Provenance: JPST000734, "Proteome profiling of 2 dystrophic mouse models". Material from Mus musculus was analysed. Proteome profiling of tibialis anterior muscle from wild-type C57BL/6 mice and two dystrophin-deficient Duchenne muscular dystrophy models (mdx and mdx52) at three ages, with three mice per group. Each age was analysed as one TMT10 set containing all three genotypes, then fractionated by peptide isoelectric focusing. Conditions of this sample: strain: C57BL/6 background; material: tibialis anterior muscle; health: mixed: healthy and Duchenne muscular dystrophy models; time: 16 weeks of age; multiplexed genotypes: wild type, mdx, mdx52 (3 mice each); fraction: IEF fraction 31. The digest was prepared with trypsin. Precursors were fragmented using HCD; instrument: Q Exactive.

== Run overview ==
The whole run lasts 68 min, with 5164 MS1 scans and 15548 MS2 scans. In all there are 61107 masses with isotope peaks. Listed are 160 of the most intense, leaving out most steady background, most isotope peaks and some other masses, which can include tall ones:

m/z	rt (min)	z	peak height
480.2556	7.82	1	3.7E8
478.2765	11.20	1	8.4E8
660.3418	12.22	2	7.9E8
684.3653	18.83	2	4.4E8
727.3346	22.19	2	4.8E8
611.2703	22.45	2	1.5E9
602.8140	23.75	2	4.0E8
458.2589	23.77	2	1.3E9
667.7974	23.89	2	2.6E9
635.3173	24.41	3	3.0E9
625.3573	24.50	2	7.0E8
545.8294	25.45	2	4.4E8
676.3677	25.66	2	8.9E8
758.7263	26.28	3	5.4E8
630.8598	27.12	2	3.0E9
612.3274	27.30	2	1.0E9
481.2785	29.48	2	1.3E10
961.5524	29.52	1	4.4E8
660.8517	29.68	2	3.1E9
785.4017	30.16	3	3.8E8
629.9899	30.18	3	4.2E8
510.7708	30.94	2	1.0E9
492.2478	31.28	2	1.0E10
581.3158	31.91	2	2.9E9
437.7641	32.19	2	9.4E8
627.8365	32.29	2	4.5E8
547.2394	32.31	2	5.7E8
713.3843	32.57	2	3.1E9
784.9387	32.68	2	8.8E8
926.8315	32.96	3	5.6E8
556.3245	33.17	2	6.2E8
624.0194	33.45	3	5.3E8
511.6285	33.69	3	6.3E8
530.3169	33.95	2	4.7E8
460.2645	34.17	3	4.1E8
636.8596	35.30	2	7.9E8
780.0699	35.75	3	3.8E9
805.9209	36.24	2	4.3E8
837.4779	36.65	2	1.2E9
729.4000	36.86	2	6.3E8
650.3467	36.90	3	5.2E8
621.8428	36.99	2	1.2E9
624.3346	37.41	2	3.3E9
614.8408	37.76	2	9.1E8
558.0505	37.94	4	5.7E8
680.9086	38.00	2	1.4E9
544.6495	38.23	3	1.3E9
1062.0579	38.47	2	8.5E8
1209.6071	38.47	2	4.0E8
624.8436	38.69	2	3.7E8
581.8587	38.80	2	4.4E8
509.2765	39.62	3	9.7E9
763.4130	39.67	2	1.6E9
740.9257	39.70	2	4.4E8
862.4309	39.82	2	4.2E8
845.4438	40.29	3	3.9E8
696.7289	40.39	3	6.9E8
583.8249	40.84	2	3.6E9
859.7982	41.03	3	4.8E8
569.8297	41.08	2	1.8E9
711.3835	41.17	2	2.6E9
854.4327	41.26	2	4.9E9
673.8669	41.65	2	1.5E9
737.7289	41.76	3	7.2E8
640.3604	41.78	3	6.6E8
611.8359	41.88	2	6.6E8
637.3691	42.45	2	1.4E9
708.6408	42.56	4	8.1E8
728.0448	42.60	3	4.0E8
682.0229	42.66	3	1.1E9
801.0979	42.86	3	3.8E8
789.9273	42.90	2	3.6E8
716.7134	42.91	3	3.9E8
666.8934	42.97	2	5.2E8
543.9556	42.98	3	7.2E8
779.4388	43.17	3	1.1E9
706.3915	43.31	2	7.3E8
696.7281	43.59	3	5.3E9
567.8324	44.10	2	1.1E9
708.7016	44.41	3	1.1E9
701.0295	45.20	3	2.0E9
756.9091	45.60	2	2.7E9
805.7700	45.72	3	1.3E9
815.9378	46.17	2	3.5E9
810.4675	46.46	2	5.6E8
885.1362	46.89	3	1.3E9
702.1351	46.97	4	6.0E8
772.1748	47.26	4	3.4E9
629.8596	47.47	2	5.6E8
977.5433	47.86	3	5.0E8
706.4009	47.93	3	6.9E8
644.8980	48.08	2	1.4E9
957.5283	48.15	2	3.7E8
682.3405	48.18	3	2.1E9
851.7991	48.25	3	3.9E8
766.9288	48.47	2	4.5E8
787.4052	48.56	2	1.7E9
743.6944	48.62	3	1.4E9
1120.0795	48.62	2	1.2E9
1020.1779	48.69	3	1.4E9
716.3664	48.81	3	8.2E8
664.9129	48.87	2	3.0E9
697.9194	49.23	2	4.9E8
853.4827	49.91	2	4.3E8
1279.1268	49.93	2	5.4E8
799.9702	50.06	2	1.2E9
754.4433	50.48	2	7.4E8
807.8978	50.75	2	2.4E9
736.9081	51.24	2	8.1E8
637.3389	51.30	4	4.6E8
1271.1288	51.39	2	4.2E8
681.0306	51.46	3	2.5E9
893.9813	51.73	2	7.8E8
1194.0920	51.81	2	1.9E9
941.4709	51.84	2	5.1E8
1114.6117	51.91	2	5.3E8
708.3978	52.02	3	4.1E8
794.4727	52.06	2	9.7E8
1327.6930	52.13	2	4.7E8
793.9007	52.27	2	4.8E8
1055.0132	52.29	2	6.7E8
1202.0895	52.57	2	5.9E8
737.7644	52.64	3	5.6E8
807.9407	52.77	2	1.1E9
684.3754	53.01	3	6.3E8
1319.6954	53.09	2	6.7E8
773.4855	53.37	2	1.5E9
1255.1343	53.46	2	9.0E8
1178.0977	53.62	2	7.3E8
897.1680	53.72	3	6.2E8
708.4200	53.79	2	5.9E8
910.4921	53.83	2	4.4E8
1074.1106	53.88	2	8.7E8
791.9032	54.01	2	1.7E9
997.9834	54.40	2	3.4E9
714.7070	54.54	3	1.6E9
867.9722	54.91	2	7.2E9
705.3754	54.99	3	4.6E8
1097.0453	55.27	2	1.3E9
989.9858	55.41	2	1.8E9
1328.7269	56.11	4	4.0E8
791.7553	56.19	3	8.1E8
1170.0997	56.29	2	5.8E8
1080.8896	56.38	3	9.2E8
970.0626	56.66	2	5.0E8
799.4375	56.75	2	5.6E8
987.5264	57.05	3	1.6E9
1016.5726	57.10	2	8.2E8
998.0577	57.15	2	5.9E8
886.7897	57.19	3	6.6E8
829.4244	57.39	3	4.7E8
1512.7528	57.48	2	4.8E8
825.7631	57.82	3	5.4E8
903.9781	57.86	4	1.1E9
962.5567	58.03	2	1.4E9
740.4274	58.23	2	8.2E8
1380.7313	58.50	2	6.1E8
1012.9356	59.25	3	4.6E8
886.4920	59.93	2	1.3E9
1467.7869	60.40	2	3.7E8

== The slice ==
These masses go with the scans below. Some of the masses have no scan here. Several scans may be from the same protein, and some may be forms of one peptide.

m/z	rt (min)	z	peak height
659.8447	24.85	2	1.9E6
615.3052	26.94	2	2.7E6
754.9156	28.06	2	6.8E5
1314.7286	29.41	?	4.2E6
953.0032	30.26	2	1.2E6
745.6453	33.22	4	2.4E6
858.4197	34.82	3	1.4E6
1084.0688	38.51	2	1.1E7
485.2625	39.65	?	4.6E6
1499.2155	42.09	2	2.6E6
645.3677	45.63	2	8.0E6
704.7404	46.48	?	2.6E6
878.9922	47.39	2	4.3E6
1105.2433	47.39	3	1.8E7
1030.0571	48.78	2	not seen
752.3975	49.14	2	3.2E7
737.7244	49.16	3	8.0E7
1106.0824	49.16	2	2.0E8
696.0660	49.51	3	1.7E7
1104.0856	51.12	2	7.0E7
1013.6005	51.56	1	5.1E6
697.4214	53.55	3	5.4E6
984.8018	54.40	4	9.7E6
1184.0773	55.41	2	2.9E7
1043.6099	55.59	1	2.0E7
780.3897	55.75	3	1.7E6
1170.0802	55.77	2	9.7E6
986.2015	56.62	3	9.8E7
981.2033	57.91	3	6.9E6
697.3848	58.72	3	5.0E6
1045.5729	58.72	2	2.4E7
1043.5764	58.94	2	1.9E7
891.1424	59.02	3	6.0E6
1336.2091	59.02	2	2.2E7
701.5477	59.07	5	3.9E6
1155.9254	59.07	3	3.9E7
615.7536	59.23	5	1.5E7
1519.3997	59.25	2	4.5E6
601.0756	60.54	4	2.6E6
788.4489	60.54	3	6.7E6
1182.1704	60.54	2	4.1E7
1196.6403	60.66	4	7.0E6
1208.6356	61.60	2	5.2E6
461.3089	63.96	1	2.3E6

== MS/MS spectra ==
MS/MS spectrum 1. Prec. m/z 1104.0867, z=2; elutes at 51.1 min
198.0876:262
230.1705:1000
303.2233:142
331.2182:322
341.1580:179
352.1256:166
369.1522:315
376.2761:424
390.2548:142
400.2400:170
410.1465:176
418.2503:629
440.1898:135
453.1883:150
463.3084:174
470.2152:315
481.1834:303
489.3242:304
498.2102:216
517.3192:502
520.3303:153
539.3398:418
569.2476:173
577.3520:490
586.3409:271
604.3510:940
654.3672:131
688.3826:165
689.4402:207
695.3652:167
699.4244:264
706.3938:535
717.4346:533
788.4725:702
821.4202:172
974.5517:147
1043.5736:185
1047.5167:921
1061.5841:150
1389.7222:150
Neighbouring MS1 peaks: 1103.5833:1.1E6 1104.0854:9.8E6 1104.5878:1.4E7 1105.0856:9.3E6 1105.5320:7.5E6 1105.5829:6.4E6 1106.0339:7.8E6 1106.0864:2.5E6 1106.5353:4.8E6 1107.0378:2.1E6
Plausible peptides:
- (tmt)-TSVSLAWSVPEDEGGSK(tmt), probability 99%
Protein: Titin (Ttn, A2ASS6)
Fragment assignments:
230.17 cleaved tag
303.22 a1
331.22 b1
376.28 y1
390.25 a2
400.24 b2-H2O
418.25 b2
463.31 y2
489.32 a3
517.32 b3
520.33 y3
577.35 y4
586.34 b4-H2O
604.35 b4
688.38 y5-H2O
689.44 a5
699.42 b5-H2O
706.39 y5
717.43 b5
788.47 b6
821.42 y6
974.55 b7
1043.57 b8-H2O
1047.52 y8
1061.58 b8

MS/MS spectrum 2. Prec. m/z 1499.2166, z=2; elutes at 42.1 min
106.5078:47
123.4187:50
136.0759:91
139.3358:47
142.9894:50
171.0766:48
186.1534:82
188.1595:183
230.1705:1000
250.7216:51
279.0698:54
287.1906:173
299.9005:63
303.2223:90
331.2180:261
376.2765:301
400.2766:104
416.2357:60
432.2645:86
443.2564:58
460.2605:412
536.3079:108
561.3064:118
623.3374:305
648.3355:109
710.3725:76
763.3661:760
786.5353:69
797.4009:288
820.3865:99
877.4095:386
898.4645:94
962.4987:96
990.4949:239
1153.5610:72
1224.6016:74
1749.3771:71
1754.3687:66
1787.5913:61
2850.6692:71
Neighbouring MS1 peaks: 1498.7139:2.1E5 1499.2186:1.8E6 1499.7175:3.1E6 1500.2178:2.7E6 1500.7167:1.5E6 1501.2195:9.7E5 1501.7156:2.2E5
Plausible peptides:
- (tmt)-TETSDGGLYAC(cam)TVTNSAGSVSSSC(cam)K(tmt), probability 99%
Protein: Titin (Ttn, A2ASS6)
Fragment assignments:
136.08 immonium Y
230.17 cleaved tag
303.22 a1
331.22 b1
376.28 y1
432.26 a2
460.26 b2
536.31 y2
561.31 b3
623.34 y3
648.34 b4
710.37 y4
763.37 b5
797.40 y5
820.39 b6
877.41 b7
962.50 a8
990.49 b8
1153.56 b9
1224.60 b10

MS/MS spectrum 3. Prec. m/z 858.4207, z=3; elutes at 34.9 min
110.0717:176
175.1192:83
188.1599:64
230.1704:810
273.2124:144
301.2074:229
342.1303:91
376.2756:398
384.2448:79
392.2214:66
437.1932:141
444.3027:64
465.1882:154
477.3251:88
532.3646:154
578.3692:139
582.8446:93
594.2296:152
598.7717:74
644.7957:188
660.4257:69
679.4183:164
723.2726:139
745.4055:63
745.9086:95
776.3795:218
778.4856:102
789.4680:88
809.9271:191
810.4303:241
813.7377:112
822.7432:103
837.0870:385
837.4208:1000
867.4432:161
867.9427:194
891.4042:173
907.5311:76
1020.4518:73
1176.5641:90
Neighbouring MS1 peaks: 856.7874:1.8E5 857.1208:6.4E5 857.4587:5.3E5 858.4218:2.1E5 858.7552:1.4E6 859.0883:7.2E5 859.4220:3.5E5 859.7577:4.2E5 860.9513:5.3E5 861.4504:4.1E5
Plausible peptides:
- (tmt)-AM(ox)NYDDEVD(-h2o)ETREVTTTK(tmt), probability 70%
- (tmt)-AM(ox)NYDDEVDE(-h2o)TREVTTTK(tmt), probability 10%
These differ only in where the modification sits.
Protein: Titin (Ttn, A2ASS6), if the peptide is right
Fragment assignments (best match):
230.17 cleaved tag
273.21 a1
301.21 b1
376.28 y1
384.24 b2-CH4SO
477.33 y2
578.37 y3
582.84 y8^2
679.42 y4
745.41 y11^2
745.91 y11^2 M+1
776.38 b5-CH4SO
778.49 y5
809.93 y12^2
810.43 y12^2 M+1
837.09 precursor-CH4SO^3
837.42 precursor-CH4SO^3 M+1
867.44 y13^2
867.94 y13^2 M+1
891.40 b6-CH4SO
907.53 y6
1020.45 b7-CH4SO

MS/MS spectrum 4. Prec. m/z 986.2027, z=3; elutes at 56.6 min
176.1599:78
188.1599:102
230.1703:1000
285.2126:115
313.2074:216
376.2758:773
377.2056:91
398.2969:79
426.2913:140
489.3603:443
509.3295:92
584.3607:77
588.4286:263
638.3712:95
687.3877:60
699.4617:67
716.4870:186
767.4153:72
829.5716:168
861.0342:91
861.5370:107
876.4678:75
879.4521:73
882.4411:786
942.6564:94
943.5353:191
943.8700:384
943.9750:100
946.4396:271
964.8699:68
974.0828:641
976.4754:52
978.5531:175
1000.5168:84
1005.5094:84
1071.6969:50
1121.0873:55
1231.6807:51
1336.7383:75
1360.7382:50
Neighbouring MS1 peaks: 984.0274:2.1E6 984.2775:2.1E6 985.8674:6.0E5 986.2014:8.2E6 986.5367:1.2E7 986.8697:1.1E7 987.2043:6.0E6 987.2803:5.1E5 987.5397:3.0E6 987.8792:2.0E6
Plausible peptides:
- (tmt)-M(ox)LM(ox)EEDPEK(tmt)YEELLQVIK(tmt), probability 99%
Protein: NADPH-dependent 3-demethoxyubiquinone 3-hydroxylase, mitochondrial (Coq7, P97478)
Fragment assignments:
230.17 cleaved tag
376.28 y1
377.21 b1
426.29 b2-CH4SO
489.36 y2
584.36 int. PEK(tmt)
588.43 y3
699.46 y4-NH3
716.49 y4
829.57 y5
861.03 y10^2
861.54 y10^2 M+1
876.47 int. PEK(tmt)YE
942.66 y6
946.44 b6-CH4SO
964.87 precursor-CH4SO^3
974.08 y12^2
1005.51 int. PEK(tmt)YEE
1071.70 y7

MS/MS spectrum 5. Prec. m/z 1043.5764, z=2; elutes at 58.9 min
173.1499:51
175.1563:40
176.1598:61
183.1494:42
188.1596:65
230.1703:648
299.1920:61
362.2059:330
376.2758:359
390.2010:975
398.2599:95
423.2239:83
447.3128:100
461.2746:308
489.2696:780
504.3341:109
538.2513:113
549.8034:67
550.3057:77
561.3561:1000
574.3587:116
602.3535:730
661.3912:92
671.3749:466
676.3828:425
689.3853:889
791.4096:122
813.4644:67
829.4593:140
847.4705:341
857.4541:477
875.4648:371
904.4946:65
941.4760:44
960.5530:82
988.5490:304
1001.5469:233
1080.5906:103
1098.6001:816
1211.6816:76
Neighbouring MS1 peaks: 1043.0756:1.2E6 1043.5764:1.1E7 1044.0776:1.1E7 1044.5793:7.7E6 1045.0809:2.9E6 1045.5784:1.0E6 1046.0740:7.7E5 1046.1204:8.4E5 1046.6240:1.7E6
Plausible peptides:
- (tmt)-C(cam)VLSWLPPLDDGGAK(tmt), probability 99%
Protein: Titin (Ttn, A2ASS6)
Fragment assignments:
230.17 cleaved tag
362.21 a1
376.28 y1
390.20 b1
423.22 int. PPLD
447.31 y2
461.27 a2
489.27 b2
504.33 y3
538.25 int. PPLDD
549.80 y9^2
550.31 y9^2 M+1
561.36 y4
574.36 a3
602.35 b3
661.39 a4
671.37 b4-H2O
676.38 y5
689.39 b4
791.41 y6
847.47 a5
857.45 b5-H2O
875.46 b5
904.49 y7
960.55 a6
988.55 b6
1001.55 y8
1080.59 y9-H2O
1098.60 y9
1211.68 y10

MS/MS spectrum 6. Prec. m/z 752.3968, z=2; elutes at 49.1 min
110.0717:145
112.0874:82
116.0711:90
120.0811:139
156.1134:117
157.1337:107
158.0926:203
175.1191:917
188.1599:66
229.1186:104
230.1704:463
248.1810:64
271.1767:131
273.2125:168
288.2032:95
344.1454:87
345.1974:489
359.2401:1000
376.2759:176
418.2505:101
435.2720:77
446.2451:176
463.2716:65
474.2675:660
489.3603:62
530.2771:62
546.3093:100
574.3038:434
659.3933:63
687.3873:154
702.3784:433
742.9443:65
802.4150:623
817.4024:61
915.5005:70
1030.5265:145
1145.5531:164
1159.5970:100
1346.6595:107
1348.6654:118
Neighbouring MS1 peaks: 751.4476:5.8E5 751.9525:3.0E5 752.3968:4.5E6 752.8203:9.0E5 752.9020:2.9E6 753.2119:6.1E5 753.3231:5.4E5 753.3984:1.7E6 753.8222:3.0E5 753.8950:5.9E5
Plausible peptides: none found

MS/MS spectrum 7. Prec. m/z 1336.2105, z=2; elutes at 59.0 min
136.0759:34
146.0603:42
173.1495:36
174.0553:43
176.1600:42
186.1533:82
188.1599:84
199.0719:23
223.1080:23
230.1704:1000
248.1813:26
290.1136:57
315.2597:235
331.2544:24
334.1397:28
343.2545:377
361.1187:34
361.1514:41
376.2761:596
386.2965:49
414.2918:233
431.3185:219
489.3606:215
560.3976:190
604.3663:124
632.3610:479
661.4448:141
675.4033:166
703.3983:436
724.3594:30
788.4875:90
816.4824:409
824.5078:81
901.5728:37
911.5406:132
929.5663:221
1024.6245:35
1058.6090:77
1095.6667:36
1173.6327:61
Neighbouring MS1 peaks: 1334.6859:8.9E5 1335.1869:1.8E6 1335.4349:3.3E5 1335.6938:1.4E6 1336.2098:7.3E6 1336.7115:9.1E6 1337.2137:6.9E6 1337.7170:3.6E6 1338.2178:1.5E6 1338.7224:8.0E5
Plausible peptides:
- (tmt)-LAW(diox)ALIEDNC(cam)EALSYTAIK(tmt), probability 90%
Protein: Titin (Ttn, A2ASS6)
Fragment assignments:
136.08 immonium Y
230.17 cleaved tag
290.11 int. AW(diox)
315.26 a1
343.25 b1
361.12 int. C(cam)EA
361.15 int. AW(diox)A
376.28 y1
386.30 a2
414.29 b2
489.36 y2
560.40 y3
604.37 a3
632.36 b3
661.44 y4
675.40 a4
703.40 b4
788.49 a5
816.48 b5
824.51 y5
901.57 a6
911.54 y6
929.57 b6
1024.62 y7
1058.61 b7
1095.67 y8
1173.63 b8

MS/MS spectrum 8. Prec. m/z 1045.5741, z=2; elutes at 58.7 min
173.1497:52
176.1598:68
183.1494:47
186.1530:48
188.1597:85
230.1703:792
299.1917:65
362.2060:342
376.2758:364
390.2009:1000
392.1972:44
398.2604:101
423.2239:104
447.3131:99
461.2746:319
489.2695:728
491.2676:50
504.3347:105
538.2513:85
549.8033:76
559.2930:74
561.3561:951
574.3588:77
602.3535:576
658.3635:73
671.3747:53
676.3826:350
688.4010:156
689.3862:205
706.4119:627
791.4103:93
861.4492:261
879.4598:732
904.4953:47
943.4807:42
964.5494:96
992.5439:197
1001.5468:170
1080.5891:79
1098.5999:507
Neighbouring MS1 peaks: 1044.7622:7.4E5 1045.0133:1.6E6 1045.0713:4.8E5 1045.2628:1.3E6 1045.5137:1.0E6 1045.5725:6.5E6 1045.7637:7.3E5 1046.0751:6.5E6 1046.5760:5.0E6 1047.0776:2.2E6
Compared with scan 5, this peptide measures about 4.00 Da heavier. The peaks in common include scan 5's y3, y4, y5, y6, y7, y8, y9 and y9^2. Moved by the same mass: that scan's b5 to 879.46, b6 to 992.54.
Plausible peptides:
- (tmt)-C(cam)VLSW(kyn)LPPLDDGGAK(tmt), probability 90%
Protein: Titin (Ttn, A2ASS6)
Fragment assignments:
230.17 cleaved tag
362.21 a1
376.28 y1
390.20 b1
423.22 int. PPLD
447.31 y2
461.27 a2
489.27 b2
504.33 y3
538.25 int. PPLDD
549.80 y9^2
561.36 y4
574.36 a3
602.35 b3
671.37 b4-H2O
676.38 y5
689.39 b4
791.41 y6
861.45 b5-H2O
879.46 b5
904.50 y7
964.55 a6
992.54 b6
1001.55 y8
1080.59 y9-H2O
1098.60 y9

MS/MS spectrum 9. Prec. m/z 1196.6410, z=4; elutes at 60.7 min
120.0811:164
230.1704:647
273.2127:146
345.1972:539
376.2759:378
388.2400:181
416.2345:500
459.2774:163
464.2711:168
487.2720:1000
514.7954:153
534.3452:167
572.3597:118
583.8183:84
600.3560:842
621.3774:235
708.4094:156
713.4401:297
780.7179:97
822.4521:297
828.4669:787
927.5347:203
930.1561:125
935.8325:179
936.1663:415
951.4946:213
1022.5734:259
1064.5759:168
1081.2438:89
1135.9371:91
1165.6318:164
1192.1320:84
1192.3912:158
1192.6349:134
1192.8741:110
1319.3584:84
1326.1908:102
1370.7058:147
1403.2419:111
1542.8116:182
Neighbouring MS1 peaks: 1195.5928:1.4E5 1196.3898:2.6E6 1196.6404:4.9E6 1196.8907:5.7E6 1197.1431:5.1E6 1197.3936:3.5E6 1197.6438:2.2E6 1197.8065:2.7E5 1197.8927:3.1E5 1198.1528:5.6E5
Plausible peptides:
- (tmt)-DAAIIDVTSSFTSLVLDNVNRYDSGK(tmt)YTLTLENSSGTK(tmt) selected as M+1, probability 85%
Protein: Titin (Ttn, A2ASS6)
Fragment assignments:
120.08 immonium F
230.17 cleaved tag
345.20 b1
376.28 y1
388.24 a2
416.23 b2
459.28 a3
487.27 b3
534.35 y3
572.36 a4
600.36 b4
621.38 y4
708.41 y5
713.44 b5
822.45 y6
828.47 b6
927.53 b7
935.83 y21^3
936.17 y21^3 M+1
951.49 y7
1022.57 y15^2
1064.58 y8
1165.63 y9
1192.13 precursor-NH3^4
1192.39 precursor-NH3^4 M+1
1192.63 precursor-NH3^4 M+2
1403.24 y21^2
1542.81 y12

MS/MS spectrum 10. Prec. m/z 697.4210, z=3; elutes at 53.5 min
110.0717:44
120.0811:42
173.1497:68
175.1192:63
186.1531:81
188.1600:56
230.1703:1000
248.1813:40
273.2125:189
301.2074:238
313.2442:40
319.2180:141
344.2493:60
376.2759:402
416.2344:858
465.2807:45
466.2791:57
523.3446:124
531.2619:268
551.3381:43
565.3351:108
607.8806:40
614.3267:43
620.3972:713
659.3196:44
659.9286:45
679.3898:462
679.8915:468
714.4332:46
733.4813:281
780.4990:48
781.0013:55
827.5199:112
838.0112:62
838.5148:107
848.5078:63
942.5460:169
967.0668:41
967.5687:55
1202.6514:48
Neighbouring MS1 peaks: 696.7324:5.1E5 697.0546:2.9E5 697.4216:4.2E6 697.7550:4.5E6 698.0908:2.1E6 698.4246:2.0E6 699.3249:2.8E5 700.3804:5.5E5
Plausible peptides:
- (tmt)-AN(deam)DQLK(tmt)IDIPFK(tmt), probability 99%
Protein: Titin (Ttn, A2ASS6)
Fragment assignments:
120.08 immonium F
230.17 cleaved tag
273.21 a1
301.21 b1
376.28 y1
416.23 b2
523.34 y2
531.26 b3
565.34 b6^2
620.40 y3
659.32 b4
659.93 y7^2
679.39 b8^2
679.89 b8^2 M+1
714.43 int. DQLK(tmt)
733.48 y4
780.50 y9^2
781.00 y9^2 M+1
838.01 y10^2
838.51 y10^2 M+1
848.51 y5

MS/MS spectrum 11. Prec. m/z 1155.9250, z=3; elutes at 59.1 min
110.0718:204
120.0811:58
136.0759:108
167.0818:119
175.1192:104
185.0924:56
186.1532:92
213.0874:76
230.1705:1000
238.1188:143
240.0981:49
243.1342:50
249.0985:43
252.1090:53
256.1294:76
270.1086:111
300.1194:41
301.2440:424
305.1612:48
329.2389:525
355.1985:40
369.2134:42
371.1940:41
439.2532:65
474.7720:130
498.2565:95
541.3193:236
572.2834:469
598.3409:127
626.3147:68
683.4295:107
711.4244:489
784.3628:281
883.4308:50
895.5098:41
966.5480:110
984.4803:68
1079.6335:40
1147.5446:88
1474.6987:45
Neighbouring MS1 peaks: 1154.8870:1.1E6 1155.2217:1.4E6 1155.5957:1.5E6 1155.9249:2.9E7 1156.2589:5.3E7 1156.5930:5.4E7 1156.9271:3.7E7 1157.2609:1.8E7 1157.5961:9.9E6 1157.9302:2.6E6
Plausible peptides:
- (tmt)-VPDGLPSALEQLYLEHNNVYTVPDSYFR, probability 99%
Protein: Fibromodulin (Fmod, P50608)
Fragment assignments:
110.07 immonium H
120.08 immonium F
136.08 immonium Y
167.08 int. PS-H2O
175.12 y1
185.09 int. PS
213.09 int. PD
230.17 cleaved tag
238.12 int. PSA-H2O
243.13 int. LE
252.11 int. HN
256.13 int. PSA
270.11 int. PDG
300.12 int. PDS
301.24 a1
305.16 y2-NH3
329.24 b1
355.20 int. GLPS
369.21 int. LPSA
371.19 int. LEQ
498.26 int. PSALE
541.32 b3
572.28 y4
598.34 b4
626.31 int. PSALEQ
683.43 a5
711.42 b5
784.36 y6
883.43 y7
895.51 b7
966.55 b8
984.48 y8
1079.63 b9
1147.54 y9
1474.70 y12

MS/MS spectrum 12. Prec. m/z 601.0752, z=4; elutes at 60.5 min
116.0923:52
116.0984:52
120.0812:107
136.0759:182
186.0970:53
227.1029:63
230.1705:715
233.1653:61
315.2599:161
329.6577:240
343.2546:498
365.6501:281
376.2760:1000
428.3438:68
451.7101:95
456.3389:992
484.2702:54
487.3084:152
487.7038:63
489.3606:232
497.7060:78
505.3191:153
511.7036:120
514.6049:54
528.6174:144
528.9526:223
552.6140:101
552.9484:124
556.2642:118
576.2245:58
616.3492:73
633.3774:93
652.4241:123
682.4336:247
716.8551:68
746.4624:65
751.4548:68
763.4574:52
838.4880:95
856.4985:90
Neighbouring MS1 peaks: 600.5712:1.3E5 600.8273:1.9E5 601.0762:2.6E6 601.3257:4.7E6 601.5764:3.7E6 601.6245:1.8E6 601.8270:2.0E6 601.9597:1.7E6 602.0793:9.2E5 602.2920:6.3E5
Plausible peptides:
- (tmt)-ILPESSILFLC(cam)DLQEK(tmt) plus a calcium ion in place of two protons (+37.947 Da), site not determined, probability 90%
Protein: Isochorismatase domain-containing protein 2A (Isoc2a, P85094)
Fragment assignments:
120.08 immonium F
227.10 int. PE
230.17 cleaved tag
315.26 a1
343.25 b1
376.28 y1
428.34 a2
456.34 b2
487.31 y2-H2O
505.32 y2
616.35 y3-NH3
633.38 y3
682.43 b4
716.86 y9^2
746.46 y4
751.45 b5-H2O
838.49 b6-H2O
856.50 b6

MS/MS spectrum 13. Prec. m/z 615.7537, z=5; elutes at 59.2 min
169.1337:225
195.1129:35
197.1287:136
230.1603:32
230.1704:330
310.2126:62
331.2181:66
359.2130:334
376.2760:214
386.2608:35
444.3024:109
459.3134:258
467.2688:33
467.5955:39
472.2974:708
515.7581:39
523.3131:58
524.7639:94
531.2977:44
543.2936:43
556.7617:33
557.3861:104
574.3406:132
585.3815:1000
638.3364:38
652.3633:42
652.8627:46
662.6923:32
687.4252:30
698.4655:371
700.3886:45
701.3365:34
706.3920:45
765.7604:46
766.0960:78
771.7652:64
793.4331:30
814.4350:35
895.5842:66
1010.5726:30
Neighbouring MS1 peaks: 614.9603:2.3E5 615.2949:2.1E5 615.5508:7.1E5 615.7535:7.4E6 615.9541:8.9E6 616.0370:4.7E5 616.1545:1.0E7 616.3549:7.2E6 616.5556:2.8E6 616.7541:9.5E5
Plausible peptides:
- (tmt)-ELLLPVLIK(tmt)DQLEPPEIDM(ox)K(tmt) + a calcium ion in place of two protons (+37.947 Da) (site open), probability 40%
Protein: Titin (Ttn, A2ASS6), if the peptide is right
Fragment assignments:
169.13 int. PV-CO
195.11 int. PP
197.13 int. PV
230.17 cleaved tag
310.21 int. LPV
331.22 a1
359.21 b1
376.28 y1
444.30 a2
459.31 y2-CH4SO
472.30 b2
523.31 y2
524.76 y7-CH4SO^2
556.76 y7^2
557.39 a3
574.34 y3-CH4SO
585.38 b3
638.34 y3
687.43 y4-CH4SO
698.47 b4
895.58 int. PVLIK(tmt)D

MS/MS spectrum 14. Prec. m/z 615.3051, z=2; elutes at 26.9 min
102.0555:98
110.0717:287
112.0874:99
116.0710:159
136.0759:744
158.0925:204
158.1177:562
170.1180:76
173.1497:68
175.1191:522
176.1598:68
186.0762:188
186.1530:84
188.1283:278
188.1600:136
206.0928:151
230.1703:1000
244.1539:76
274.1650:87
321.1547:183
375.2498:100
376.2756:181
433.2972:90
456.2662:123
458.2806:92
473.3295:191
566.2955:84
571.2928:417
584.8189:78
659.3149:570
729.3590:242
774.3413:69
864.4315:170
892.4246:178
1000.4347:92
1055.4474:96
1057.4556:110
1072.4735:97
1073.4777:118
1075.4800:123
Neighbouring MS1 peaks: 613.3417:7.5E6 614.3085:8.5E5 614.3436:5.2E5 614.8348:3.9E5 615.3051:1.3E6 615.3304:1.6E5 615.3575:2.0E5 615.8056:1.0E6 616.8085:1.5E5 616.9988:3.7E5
Plausible peptides:
- (tmt)-PEDTGYYR, probability 99%
Protein: Titin (Ttn, A2ASS6)
Fragment assignments:
102.06 immonium E
112.09 immonium R-NH3
136.08 immonium Y
158.09 y1-NH3
175.12 y1
230.17 cleaved tag
321.15 y2-NH3
456.27 b2
571.29 b3
659.31 y5
729.36 b5
774.34 y6
864.43 a6
892.42 b6

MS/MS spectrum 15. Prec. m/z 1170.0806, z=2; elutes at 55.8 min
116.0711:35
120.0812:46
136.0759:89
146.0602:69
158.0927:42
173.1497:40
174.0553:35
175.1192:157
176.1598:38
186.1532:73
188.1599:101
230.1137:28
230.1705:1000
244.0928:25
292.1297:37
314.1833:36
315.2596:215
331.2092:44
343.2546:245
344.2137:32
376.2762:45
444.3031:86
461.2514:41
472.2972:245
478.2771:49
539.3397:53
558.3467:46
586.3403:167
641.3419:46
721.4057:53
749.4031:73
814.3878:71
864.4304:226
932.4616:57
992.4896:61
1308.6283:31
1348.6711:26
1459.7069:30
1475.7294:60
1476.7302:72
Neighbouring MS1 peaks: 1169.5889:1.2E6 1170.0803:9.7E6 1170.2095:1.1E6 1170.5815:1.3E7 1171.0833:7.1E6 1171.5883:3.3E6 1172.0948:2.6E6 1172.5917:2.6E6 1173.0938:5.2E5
Plausible peptides:
- (tmt)-IENYDQSTQVTW(kyn)YFGVR, probability 90%
Protein: Titin (Ttn, A2ASS6)
Fragment assignments:
120.08 immonium F
136.08 immonium Y
158.09 y1-NH3
175.12 y1
230.11 int. TQ
230.17 cleaved tag
244.09 int. EN
292.13 int. TW(kyn)
314.18 y3-NH3
315.26 a1
331.21 y3
343.25 b1
444.30 a2
461.25 y4-NH3
472.30 b2
478.28 y4
558.35 a3
586.34 b3
641.34 y5
721.41 a4
749.40 b4
814.39 y6-NH3
864.43 b5
932.46 y7
992.49 b6
1308.63 b9
1475.73 y12
1476.73 y12 M+1

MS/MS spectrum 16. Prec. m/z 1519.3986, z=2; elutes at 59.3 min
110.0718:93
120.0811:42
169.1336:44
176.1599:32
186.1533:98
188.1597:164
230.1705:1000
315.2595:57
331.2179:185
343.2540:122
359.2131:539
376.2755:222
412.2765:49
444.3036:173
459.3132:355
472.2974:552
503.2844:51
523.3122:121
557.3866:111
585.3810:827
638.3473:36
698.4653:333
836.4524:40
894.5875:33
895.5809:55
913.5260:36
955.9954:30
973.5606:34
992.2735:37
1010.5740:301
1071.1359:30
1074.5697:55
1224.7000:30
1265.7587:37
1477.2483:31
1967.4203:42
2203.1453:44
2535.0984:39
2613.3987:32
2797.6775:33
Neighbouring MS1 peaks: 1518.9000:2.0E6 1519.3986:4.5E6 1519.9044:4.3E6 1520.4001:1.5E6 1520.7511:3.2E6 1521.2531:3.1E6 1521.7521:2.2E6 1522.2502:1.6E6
Plausible peptides:
- (tmt)-ELLLPVLIK(tmt)DQLEPPEIDM(ox)K(tmt) selected as M+1, probability 90%
Protein: Titin (Ttn, A2ASS6)
Fragment assignments:
230.17 cleaved tag
331.22 a1
359.21 b1
376.28 y1
444.30 a2
459.31 y2-CH4SO
472.30 b2
523.31 y2
557.39 a3
585.38 b3
698.47 b4
894.59 b6
895.58 int. PVLIK(tmt)D
913.53 y6-CH4SO
1010.57 y7-CH4SO
1074.57 y7

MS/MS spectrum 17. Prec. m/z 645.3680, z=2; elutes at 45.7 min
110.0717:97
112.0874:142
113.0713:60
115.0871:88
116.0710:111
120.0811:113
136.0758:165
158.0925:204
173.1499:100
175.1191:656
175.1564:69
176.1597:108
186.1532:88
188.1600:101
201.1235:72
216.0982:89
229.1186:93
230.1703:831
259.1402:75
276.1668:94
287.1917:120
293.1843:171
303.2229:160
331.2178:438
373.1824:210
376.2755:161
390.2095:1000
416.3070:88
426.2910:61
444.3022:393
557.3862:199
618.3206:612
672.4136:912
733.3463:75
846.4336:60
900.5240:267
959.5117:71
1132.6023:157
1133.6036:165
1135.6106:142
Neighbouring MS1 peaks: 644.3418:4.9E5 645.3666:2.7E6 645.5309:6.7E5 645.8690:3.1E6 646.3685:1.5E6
Plausible peptides:
- (tmt)-TLLDIDNTR, probability 99%
Protein: Keratin, type I cytoskeletal 9 (KRT9, P35527, Homo sapiens) (or a close relative), a common contaminant
Fragment assignments:
112.09 immonium R-NH3
158.09 y1-NH3
175.12 y1
201.12 int. LD-CO
216.10 int. NT
229.12 int. LD
230.17 cleaved tag
259.14 y2-NH3
276.17 y2
303.22 a1
331.22 b1
373.18 y3-NH3
390.21 y3
416.31 a2
426.29 b2-H2O
444.30 b2
557.39 b3
618.32 y5
672.41 b4
733.35 y6
846.43 y7
900.52 b6
959.51 y8

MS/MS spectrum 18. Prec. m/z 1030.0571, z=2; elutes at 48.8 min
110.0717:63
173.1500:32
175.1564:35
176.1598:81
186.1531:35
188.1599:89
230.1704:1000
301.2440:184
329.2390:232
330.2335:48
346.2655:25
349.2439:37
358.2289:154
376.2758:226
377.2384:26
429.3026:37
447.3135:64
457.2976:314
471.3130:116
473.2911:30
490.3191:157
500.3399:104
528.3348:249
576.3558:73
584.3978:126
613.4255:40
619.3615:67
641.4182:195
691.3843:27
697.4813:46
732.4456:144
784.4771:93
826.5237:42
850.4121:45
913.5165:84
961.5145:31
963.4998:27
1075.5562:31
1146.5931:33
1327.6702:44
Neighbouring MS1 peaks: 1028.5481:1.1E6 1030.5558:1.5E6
Plausible peptides:
- (tmt)-VQALE(me)EANNDLENK(tmt), probability 90%
Protein: Keratin, type I cytoskeletal 9 (KRT9, P35527, Homo sapiens) (or a close relative), a common contaminant
Fragment assignments:
230.17 cleaved tag
301.24 a1
329.24 b1
376.28 y1
429.30 a2
457.30 b2
473.29 y2-NH3
490.32 y2
500.34 a3
528.33 b3
613.43 a4
619.36 y3
641.42 b4
732.45 y4
784.48 b5
913.52 b6
961.51 y6
1075.56 y7
1146.59 y8
1327.67 b10

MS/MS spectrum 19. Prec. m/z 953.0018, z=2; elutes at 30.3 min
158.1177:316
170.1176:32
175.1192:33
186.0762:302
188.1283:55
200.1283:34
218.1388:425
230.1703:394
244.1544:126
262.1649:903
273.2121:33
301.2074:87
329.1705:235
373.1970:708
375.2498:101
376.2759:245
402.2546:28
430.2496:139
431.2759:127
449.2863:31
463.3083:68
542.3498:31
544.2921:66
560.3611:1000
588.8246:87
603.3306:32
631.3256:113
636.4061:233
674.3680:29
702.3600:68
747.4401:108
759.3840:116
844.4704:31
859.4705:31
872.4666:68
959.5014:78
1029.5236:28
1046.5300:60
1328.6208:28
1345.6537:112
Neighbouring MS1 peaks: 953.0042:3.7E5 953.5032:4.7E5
Plausible peptides:
- (tmt)-AENSAGLSSPSDPSK(tmt), probability 99%
Protein: Titin (Ttn, A2ASS6)
Fragment assignments:
230.17 cleaved tag
273.21 a1
301.21 b1
376.28 y1
402.25 a2
430.25 b2
463.31 y2
542.35 y3-H2O
544.29 b3
560.36 y3
603.33 a4
631.33 b4
674.37 a5
702.36 b5
759.38 b6
844.47 a7
859.47 y6
872.47 b7
959.50 b8
1046.53 b9
1328.62 b12-NH3
1345.65 b12

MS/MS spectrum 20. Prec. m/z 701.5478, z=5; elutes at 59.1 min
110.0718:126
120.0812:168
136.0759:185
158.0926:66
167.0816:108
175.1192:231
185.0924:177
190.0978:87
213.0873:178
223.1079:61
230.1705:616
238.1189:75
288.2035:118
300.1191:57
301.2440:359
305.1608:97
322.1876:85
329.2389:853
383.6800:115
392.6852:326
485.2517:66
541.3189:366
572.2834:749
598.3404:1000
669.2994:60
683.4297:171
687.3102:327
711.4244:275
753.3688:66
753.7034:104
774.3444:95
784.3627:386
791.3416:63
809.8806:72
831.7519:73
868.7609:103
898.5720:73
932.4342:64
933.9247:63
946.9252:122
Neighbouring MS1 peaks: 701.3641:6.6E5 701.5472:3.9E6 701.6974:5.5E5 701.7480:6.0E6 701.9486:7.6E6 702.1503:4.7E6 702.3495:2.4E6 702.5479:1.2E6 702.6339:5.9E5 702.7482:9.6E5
Plausible peptides:
- (tmt)-VPDGLPSALEQLYLEHNNVYTVPDSYFR + a potassium ion in place of a proton (+37.956 Da) (site open), probability 40%
Protein: Fibromodulin (Fmod, P50608), if the peptide is right
Fragment assignments:
110.07 immonium H
120.08 immonium F
136.08 immonium Y
158.09 y1-NH3
167.08 int. PS-H2O
175.12 y1
185.09 int. PS
213.09 int. PD
230.17 cleaved tag
300.12 int. PDS
301.24 a1
305.16 y2-NH3
322.19 y2
329.24 b1
383.68 y6-H2O^2
392.69 y6^2
485.25 y3
541.32 b3
572.28 y4
598.34 b4
669.30 y5-H2O
683.43 a5
687.31 y5
711.42 b5
784.36 y6

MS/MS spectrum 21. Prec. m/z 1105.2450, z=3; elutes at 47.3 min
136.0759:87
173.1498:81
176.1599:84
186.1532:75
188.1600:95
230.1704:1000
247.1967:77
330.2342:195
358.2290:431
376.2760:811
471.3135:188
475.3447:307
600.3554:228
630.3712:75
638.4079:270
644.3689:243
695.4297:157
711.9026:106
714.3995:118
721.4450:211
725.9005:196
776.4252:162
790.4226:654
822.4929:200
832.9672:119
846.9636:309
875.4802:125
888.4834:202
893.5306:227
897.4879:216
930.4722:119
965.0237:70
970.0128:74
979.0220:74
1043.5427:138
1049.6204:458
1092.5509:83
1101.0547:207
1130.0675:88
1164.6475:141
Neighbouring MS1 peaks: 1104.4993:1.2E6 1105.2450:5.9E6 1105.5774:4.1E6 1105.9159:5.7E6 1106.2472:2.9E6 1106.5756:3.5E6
Plausible peptides:
- (tmt)-QLENSEK(tmt)YEITYEDGVATM(ox)YVK(tmt), probability 99%
Protein: Titin (Ttn, A2ASS6)
Fragment assignments:
136.08 immonium Y
230.17 cleaved tag
330.23 a1
358.23 b1
376.28 y1
471.31 b2
475.34 y2
600.36 b3
638.41 y3
644.37 b7^2
714.40 b4
721.45 y4-CH4SO
725.90 b8^2
790.42 b9^2
822.49 y5-CH4SO
846.96 b10^2
888.48 b11-H2O^2
893.53 y6-CH4SO
897.49 b11^2
930.47 b6
970.01 b12-H2O^2
979.02 b12^2
1043.54 b13^2
1049.62 y8-CH4SO
1092.55 b14-NH3^2
1101.05 b14^2
1164.65 y9-CH4SO

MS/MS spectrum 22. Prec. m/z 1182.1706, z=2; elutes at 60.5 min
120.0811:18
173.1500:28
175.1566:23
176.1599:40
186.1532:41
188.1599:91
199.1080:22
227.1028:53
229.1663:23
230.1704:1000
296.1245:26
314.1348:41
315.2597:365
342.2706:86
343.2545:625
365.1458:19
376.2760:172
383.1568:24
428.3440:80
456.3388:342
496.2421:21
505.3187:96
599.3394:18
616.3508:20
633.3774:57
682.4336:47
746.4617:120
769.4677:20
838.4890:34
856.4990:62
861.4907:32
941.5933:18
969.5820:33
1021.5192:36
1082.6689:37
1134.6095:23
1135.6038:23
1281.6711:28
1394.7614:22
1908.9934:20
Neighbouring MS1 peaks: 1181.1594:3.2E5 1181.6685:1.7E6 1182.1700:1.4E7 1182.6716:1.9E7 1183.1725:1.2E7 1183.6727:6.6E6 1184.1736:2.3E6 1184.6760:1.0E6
Relative to scan 12, the neutral mass is about 37.95 Da lighter. Shared peaks include scan 12's b1, b2, b4, b6, y1, y2, y3 and y4.
Plausible peptides:
- (tmt)-ILPESSILFLC(cam)DLQEK(tmt), probability 99%
Protein: Isochorismatase domain-containing protein 2A (Isoc2a, P85094)
Fragment assignments:
120.08 immonium F
199.11 int. PE-CO
227.10 int. PE
230.17 cleaved tag
296.12 int. PES-H2O
314.13 int. PES
315.26 a1
343.25 b1
376.28 y1
428.34 a2
456.34 b2
505.32 y2
616.35 y3-NH3
633.38 y3
682.43 b4
746.46 y4
769.47 b5
838.49 b6-H2O
856.50 b6
861.49 y5
941.59 a7
969.58 b7
1021.52 y6
1082.67 b8
1134.61 y7
1135.60 y7 M+1
1281.67 y8
1394.76 y9

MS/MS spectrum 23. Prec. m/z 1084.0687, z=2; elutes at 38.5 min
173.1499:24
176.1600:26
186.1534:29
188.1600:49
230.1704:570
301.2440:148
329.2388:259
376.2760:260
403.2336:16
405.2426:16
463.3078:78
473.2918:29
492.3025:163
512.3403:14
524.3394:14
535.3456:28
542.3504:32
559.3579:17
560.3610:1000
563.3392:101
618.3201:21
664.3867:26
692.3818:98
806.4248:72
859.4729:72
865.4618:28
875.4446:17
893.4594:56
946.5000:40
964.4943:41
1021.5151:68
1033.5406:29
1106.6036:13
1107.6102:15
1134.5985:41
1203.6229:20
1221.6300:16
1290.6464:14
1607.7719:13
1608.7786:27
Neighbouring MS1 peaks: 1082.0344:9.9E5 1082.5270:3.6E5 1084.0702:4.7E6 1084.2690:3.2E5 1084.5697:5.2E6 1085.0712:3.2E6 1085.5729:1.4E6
Against scan 19, the neutral mass is about 262.13 Da heavier. Recurring here: scan 19's y1, y2, y3 and y6. Shifted by that mass: that scan's b1 to 563.34 (b3 here), b2 to 692.38 (b4 here), b3 to 806.42 (b5 here), b4 to 893.46 (b6 here), b5 to 964.49 (b7 here).
Plausible peptides:
- (tmt)-VYAENSAGLSSPSDPSK(tmt), probability 99%
Protein: Titin (Ttn, A2ASS6)
Fragment assignments:
230.17 cleaved tag
301.24 a1
329.24 b1
376.28 y1
463.31 y2
492.30 b2
535.35 a3
542.35 y3-H2O
560.36 y3
563.34 b3
664.39 a4
692.38 b4
806.42 b5
859.47 y6
865.46 a6
875.44 b6-H2O
893.46 b6
946.50 y7
964.49 b7
1021.52 b8
1033.54 y8
1106.60 a9
1107.61 a9 M+1
1134.60 b9
1221.63 b10
1290.65 b11-H2O
1607.77 b14

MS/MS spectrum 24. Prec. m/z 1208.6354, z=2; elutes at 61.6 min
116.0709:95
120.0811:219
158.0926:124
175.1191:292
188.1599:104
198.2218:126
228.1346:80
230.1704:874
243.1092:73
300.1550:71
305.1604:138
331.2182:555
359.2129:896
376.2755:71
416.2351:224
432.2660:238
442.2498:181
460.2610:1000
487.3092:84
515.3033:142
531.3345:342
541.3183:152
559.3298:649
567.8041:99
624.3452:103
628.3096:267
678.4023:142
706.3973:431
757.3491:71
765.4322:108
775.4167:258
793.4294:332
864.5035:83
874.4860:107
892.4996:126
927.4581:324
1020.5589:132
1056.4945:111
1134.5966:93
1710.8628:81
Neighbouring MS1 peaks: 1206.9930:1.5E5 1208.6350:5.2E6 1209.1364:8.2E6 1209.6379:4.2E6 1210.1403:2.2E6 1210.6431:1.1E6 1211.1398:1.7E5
Plausible peptides:
- (tmt)-ETVFSVQNLIEGLEYE(me)FR, probability 85%
Protein: Titin (Ttn, A2ASS6)
Fragment assignments:
120.08 immonium F
158.09 y1-NH3
175.12 y1
228.13 int. VQ
230.17 cleaved tag
243.11 int. QN
300.16 int. IEG
305.16 y2-NH3
331.22 a1
359.21 b1
432.27 a2
442.25 b2-H2O
460.26 b2
531.33 a3
541.32 b3-H2O
559.33 b3
628.31 y4
678.40 a4
706.40 b4
757.35 y5
765.43 a5
775.42 b5-H2O
793.43 b5
864.50 a6
874.49 b6-H2O
892.50 b6
927.46 y7
1020.56 b7
1056.49 y8
1134.60 b8
1710.86 y14

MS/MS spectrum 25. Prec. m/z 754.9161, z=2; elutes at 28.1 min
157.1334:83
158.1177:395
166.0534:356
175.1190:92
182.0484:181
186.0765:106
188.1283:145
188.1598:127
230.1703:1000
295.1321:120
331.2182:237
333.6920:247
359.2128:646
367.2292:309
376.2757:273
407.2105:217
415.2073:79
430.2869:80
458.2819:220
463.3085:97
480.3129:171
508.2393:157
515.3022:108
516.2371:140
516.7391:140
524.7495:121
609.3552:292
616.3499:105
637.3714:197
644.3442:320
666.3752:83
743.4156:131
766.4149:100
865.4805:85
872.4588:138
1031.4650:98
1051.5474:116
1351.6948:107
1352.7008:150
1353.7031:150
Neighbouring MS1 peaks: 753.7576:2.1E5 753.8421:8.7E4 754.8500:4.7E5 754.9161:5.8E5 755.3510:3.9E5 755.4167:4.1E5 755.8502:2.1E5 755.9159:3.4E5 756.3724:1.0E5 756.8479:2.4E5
Plausible peptides:
- (tmt)-EVGEVESSSK(tmt), probability 99%
Protein: Titin (Ttn, A2ASS6)
Fragment assignments:
230.17 cleaved tag
331.22 a1
359.21 b1
376.28 y1
430.29 a2
458.28 b2
463.31 y2
515.30 b3
616.35 a4
637.37 y4
644.34 b4
743.42 b5
766.41 y5
865.48 y6
872.46 b6
1051.55 y8

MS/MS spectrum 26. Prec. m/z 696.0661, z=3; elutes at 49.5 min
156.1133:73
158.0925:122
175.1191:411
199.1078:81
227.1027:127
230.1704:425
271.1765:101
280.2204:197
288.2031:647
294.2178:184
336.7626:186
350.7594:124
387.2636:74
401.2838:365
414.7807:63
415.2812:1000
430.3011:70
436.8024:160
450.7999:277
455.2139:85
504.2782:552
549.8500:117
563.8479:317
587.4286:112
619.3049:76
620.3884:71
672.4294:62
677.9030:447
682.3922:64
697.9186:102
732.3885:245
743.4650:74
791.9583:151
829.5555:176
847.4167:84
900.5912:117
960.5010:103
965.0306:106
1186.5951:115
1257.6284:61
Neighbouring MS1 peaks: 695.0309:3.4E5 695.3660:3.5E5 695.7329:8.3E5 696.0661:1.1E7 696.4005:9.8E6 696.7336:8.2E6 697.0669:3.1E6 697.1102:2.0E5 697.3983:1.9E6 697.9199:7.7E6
Plausible peptides:
- (tmt)-K(tmt)LEAPELDLDSELR, probability 99%
Protein: Titin (Ttn, A2ASS6)
Fragment assignments:
158.09 y1-NH3
175.12 y1
199.11 int. PE-CO
227.10 int. PE
230.17 cleaved tag
271.18 y2-NH3
288.20 y2
294.22 b1^2
350.76 b2^2
415.28 b3^2
450.80 b4^2
455.21 int. PELD
504.28 y4
563.85 b6^2
587.43 b1
619.30 y5
620.39 b7^2
677.90 b8^2
732.39 y6
791.96 b10^2
829.56 b3
847.42 y7
900.59 b4
960.50 y8
1186.60 y10
1257.63 y11

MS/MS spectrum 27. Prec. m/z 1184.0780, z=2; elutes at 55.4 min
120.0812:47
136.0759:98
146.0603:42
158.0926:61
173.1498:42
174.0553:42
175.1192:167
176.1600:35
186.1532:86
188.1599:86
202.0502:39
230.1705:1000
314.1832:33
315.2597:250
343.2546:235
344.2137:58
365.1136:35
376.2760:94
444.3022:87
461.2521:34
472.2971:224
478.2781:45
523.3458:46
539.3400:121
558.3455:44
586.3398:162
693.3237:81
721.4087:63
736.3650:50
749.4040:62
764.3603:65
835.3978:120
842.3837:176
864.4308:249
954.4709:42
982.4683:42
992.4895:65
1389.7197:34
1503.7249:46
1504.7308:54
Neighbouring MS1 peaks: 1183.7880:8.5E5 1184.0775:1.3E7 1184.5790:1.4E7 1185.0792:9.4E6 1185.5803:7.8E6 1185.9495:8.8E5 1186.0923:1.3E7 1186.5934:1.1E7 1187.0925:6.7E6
Compared with scan 15, the neutral mass is about 27.99 Da heavier. The peaks in common include that scan's b1, b2, b3, b4, b5, b6, y1 and y4. Moved by the same mass: that scan's y12 to 1503.72.
Plausible peptides:
- (tmt)-IENYDQSTQVTW(diox)YFGVR, probability 80%
Protein: Titin (Ttn, A2ASS6), if the peptide is right
Fragment assignments:
120.08 immonium F
136.08 immonium Y
158.09 y1-NH3
175.12 y1
230.17 cleaved tag
314.18 y3-NH3
315.26 a1
343.25 b1
444.30 a2
461.25 y4-NH3
472.30 b2
478.28 y4
558.35 a3
586.34 b3
721.41 a4
749.40 b4
842.38 y6-NH3
864.43 b5
992.49 b6
1503.72 y12
1504.73 y12 M+1

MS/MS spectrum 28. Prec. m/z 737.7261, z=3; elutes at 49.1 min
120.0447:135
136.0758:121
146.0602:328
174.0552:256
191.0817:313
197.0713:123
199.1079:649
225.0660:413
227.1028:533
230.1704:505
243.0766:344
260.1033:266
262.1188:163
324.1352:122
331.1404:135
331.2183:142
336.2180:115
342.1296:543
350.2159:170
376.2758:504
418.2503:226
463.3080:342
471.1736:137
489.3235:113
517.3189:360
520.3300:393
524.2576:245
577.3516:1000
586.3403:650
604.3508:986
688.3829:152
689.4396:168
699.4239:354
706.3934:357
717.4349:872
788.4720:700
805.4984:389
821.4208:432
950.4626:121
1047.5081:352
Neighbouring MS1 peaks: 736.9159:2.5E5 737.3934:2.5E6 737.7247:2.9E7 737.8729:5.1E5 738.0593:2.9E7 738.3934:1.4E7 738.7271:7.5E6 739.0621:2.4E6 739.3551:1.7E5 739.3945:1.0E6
Relative to scan 1, the neutral mass is about 4.00 Da heavier. Recurring here: that scan's b6, y1, y2, y3, y4, y5, y6 and y8.
Plausible peptides:
- (tmt)-TSVSLAW(kyn)SVPEDEGGSK(tmt), probability 85%
Protein: Titin (Ttn, A2ASS6)
Fragment assignments:
199.11 int. PE-CO
227.10 int. PE
230.17 cleaved tag
262.12 int. AW(kyn)
331.22 b1
342.13 int. PED
376.28 y1
418.25 b2
463.31 y2
471.17 int. PEDE
489.32 a3
517.32 b3
520.33 y3
524.26 y8^2
577.35 y4
586.34 b4-H2O
604.35 b4
688.38 y5-H2O
689.44 a5
699.42 b5-H2O
706.39 y5
717.43 b5
788.47 b6
821.42 y6
950.46 y7
1047.51 y8

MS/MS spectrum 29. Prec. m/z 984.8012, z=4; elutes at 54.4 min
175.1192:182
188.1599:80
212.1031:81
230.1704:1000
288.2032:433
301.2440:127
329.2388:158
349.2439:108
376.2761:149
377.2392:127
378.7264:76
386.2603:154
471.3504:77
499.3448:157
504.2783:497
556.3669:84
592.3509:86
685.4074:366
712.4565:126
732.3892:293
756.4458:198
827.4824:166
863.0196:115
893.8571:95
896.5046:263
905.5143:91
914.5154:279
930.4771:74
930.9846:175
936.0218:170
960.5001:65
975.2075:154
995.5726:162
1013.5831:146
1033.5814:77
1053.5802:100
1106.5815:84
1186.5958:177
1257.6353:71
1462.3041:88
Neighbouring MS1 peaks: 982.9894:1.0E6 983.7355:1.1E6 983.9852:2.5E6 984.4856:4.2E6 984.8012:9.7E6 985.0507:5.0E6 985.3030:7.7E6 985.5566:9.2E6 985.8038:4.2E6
Relative to scan 26, the neutral mass is about 1850.00 Da heavier. Shared peaks include that scan's y1, y2, y4, y6, y8, y10 and y11.
Plausible peptides:
- (tmt)-VGLGEAASVPGTVK(tmt)PEDK(tmt)LE(me)APELDLDSELR, probability 85%
Protein: Titin (Ttn, A2ASS6)
Fragment assignments:
175.12 y1
230.17 cleaved tag
288.20 y2
301.24 a1
329.24 b1
386.26 b2
471.35 a3
499.34 b3
504.28 y4
556.37 b4
685.41 b5
712.46 int. PGTVK(tmt)
732.39 y6
756.45 b6
827.48 b7
863.02 b14^2
893.86 b20^3
896.50 b8-H2O
914.52 b8
936.02 y14^2
960.50 y8
975.21 y22^3
995.57 b9-H2O
1013.58 b9
1033.58 b17^2
1106.58 y17^2
1186.60 y10
1257.64 y11
1462.30 y22^2

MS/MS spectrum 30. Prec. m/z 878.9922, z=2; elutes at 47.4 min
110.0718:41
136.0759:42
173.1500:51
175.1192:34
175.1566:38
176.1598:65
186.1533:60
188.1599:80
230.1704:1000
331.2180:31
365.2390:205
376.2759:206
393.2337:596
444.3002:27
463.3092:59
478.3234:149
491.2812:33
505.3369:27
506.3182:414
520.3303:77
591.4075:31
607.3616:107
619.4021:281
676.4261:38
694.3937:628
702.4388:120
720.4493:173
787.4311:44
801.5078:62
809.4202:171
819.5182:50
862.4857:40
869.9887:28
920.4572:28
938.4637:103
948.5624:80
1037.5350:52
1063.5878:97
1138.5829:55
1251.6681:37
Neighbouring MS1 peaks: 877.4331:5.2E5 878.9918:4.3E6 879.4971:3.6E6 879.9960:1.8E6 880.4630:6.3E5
Plausible peptides:
- (tmt)-YILTVEN(deam)SSGSK(tmt), probability 99%
Protein: Titin (Ttn, A2ASS6)
Fragment assignments:
136.08 immonium Y
230.17 cleaved tag
365.24 a1
376.28 y1
393.23 b1
463.31 y2
478.32 a2
506.32 b2
520.33 y3
591.41 a3
607.36 y4
619.40 b3
694.39 y5
702.44 b4-H2O
720.45 b4
801.51 b5-H2O
809.42 y6
819.52 b5
869.99 precursor-H2O^2
920.46 y7-H2O
938.46 y7
948.56 b6
1037.54 y8
1063.59 b7
1138.58 y9
1251.67 y10

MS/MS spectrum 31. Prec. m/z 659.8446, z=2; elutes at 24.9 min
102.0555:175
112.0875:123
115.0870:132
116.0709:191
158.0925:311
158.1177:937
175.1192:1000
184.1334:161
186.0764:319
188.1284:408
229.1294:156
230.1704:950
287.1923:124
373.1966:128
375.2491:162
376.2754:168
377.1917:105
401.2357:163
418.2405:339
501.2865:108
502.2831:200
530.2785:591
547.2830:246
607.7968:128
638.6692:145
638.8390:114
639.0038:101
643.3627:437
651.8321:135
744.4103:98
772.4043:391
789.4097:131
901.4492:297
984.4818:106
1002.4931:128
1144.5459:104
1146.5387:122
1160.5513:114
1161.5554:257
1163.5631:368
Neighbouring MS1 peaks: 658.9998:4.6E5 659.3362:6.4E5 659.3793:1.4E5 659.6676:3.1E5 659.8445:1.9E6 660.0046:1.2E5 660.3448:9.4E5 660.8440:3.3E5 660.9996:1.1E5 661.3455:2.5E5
Plausible peptides:
- (tmt)-GNELEETAAR, probability 99%
Protein: Titin (Ttn, A2ASS6)
Fragment assignments:
102.06 immonium E
112.09 immonium R-NH3
158.09 y1-NH3
175.12 y1
229.13 y2-NH3
230.17 cleaved tag
287.19 b1
401.24 b2
418.24 y4
502.28 a3
530.28 b3
547.28 y5
643.36 b4
744.41 a5
772.40 b5
789.41 y7
901.45 b6
984.48 b7-H2O
1002.49 b7

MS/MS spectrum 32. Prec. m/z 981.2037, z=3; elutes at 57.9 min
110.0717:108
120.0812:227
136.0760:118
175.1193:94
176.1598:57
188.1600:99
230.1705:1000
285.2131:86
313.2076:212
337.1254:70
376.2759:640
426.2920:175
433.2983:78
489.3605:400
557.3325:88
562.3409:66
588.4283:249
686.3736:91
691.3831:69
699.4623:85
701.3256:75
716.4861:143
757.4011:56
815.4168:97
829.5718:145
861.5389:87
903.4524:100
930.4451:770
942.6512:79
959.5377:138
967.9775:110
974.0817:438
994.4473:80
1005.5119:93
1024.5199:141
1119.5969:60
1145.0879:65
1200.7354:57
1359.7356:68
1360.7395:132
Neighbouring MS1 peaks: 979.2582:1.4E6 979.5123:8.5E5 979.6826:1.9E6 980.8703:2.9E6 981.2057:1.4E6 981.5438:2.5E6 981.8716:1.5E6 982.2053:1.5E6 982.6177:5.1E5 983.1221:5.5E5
Plausible peptides:
- (tmt)-M(ox)LMEEDPEK(tmt)YEELLQVIK(tmt) selected as M+1, probability 55%
- (tmt)-MLM(ox)EEDPEK(tmt)YEELLQVIK(tmt) selected as M+1, probability 35%
These differ only in where the modification sits.
Protein: NADPH-dependent 3-demethoxyubiquinone 3-hydroxylase, mitochondrial (Coq7, P97478)
Fragment assignments (best match):
136.08 immonium Y
230.17 cleaved tag
376.28 y1
426.29 b2-CH4SO
489.36 y2
557.33 b3-CH4SO
588.43 y3
686.37 b4-CH4SO
699.46 y4-NH3
716.49 y4
815.42 b5-CH4SO
829.57 y5
930.45 b6-CH4SO
942.65 y6
959.54 precursor-CH4SO^3
974.08 y12^2
994.45 b6
1005.51 int. PEK(tmt)YEE
1200.74 y8

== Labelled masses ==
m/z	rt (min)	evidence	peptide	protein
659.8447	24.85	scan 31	(tmt)-GNELEETAAR	Ttn
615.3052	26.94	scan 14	(tmt)-PEDTGYYR	Ttn
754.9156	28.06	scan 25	(tmt)-EVGEVESSSK(tmt)	Ttn
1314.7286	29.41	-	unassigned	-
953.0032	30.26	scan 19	(tmt)-AENSAGLSSPSDPSK(tmt)	Ttn
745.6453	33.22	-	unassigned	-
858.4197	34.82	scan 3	(tmt)-AM(ox)NYDDEVD(-h2o)ETREVTTTK(tmt) (uncertain)	Ttn, if the peptide is right
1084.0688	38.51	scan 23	(tmt)-VYAENSAGLSSPSDPSK(tmt)	Ttn
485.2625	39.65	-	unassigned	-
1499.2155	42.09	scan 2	(tmt)-TETSDGGLYAC(cam)TVTNSAGSVSSSC(cam)K(tmt)	Ttn
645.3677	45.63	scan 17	(tmt)-TLLDIDNTR	KRT9 of Homo sapiens (or a close relative), a contaminant
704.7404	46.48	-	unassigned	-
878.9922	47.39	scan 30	(tmt)-YILTVEN(deam)SSGSK(tmt)	Ttn
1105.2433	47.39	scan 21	(tmt)-QLENSEK(tmt)YEITYEDGVATM(ox)YVK(tmt)	Ttn
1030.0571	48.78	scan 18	(tmt)-VQALE(me)EANNDLENK(tmt)	KRT9 of Homo sapiens (or a close relative), a contaminant
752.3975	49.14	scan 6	unassigned	-
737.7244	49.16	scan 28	(tmt)-TSVSLAW(kyn)SVPEDEGGSK(tmt)	Ttn
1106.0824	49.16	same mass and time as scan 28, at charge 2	(tmt)-TSVSLAW(kyn)SVPEDEGGSK(tmt)	Ttn
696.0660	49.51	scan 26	(tmt)-K(tmt)LEAPELDLDSELR	Ttn
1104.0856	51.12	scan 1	(tmt)-TSVSLAWSVPEDEGGSK(tmt)	Ttn
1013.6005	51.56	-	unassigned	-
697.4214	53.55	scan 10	(tmt)-AN(deam)DQLK(tmt)IDIPFK(tmt)	Ttn
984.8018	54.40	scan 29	(tmt)-VGLGEAASVPGTVK(tmt)PEDK(tmt)LE(me)APELDLDSELR	Ttn
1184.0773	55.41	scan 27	(tmt)-IENYDQSTQVTW(diox)YFGVR (uncertain)	Ttn, if the peptide is right
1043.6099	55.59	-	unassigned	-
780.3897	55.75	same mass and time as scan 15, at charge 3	(tmt)-IENYDQSTQVTW(kyn)YFGVR	Ttn
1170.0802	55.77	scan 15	(tmt)-IENYDQSTQVTW(kyn)YFGVR	Ttn
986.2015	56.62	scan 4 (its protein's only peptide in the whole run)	(tmt)-M(ox)LM(ox)EEDPEK(tmt)YEELLQVIK(tmt)	Coq7 (rests on one peptide)
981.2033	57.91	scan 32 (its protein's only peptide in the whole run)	(tmt)-M(ox)LMEEDPEK(tmt)YEELLQVIK(tmt) selected as M+1 (site uncertain)	Coq7 (rests on one peptide)
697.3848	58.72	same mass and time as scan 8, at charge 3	(tmt)-C(cam)VLSW(kyn)LPPLDDGGAK(tmt)	Ttn
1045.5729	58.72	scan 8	(tmt)-C(cam)VLSW(kyn)LPPLDDGGAK(tmt)	Ttn
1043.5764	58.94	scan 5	(tmt)-C(cam)VLSWLPPLDDGGAK(tmt)	Ttn
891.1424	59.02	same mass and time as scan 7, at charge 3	(tmt)-LAW(diox)ALIEDNC(cam)EALSYTAIK(tmt)	Ttn
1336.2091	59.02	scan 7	(tmt)-LAW(diox)ALIEDNC(cam)EALSYTAIK(tmt)	Ttn
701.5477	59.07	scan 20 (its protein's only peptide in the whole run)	(tmt)-VPDGLPSALEQLYLEHNNVYTVPDSYFR and a potassium ion in place of a proton (+37.956 Da), position not fixed by the fragments (only a guess)	Fmod, if the peptide is right (rests on one peptide)
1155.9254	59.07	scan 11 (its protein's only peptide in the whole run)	(tmt)-VPDGLPSALEQLYLEHNNVYTVPDSYFR	Fmod (rests on one peptide)
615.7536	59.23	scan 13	(tmt)-ELLLPVLIK(tmt)DQLEPPEIDM(ox)K(tmt) + a calcium ion in place of two protons (+37.947 Da) (site open) (only a guess)	Ttn, if the peptide is right
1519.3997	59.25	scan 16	(tmt)-ELLLPVLIK(tmt)DQLEPPEIDM(ox)K(tmt) selected as M+1	Ttn
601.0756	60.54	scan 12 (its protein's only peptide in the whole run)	(tmt)-ILPESSILFLC(cam)DLQEK(tmt) with a calcium ion in place of two protons (+37.947 Da) (unlocalised)	Isoc2a (rests on one peptide)
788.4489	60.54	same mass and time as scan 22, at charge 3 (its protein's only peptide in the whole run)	(tmt)-ILPESSILFLC(cam)DLQEK(tmt)	Isoc2a (rests on one peptide)
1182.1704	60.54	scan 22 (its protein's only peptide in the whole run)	(tmt)-ILPESSILFLC(cam)DLQEK(tmt)	Isoc2a (rests on one peptide)
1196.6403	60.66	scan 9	(tmt)-DAAIIDVTSSFTSLVLDNVNRYDSGK(tmt)YTLTLENSSGTK(tmt) selected as M+1	Ttn
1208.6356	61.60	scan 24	(tmt)-ETVFSVQNLIEGLEYE(me)FR	Ttn
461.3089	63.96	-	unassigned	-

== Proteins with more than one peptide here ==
- Scans 1, 2, 5, 7, 8, 9, 10, 14, 15, 16, 19, 21, 23, 24, 25, 26, 28, 29, 30 and 31: 18 peptides of Titin (Ttn, A2ASS6). These scans cover residues 23361-23375, 23718-23729, 24774-24811, 25790-25820, 26534-26543, 27197-27208, 28249-28268, 29620-29636, 29886-29904, 31836-31852, 32399-32408, 32670-32687, 33380-33418, 33648-33655 and 34703-34727 of its 35213 residues. Scans 3, 13 and 27 may belong here too.
- Scans 17 and 18: 2 peptides of Keratin, type I cytoskeletal 9 (KRT9, P35527, Homo sapiens), a common contaminant. These scans cover residues 171-184 and 225-233 of its 623 residues.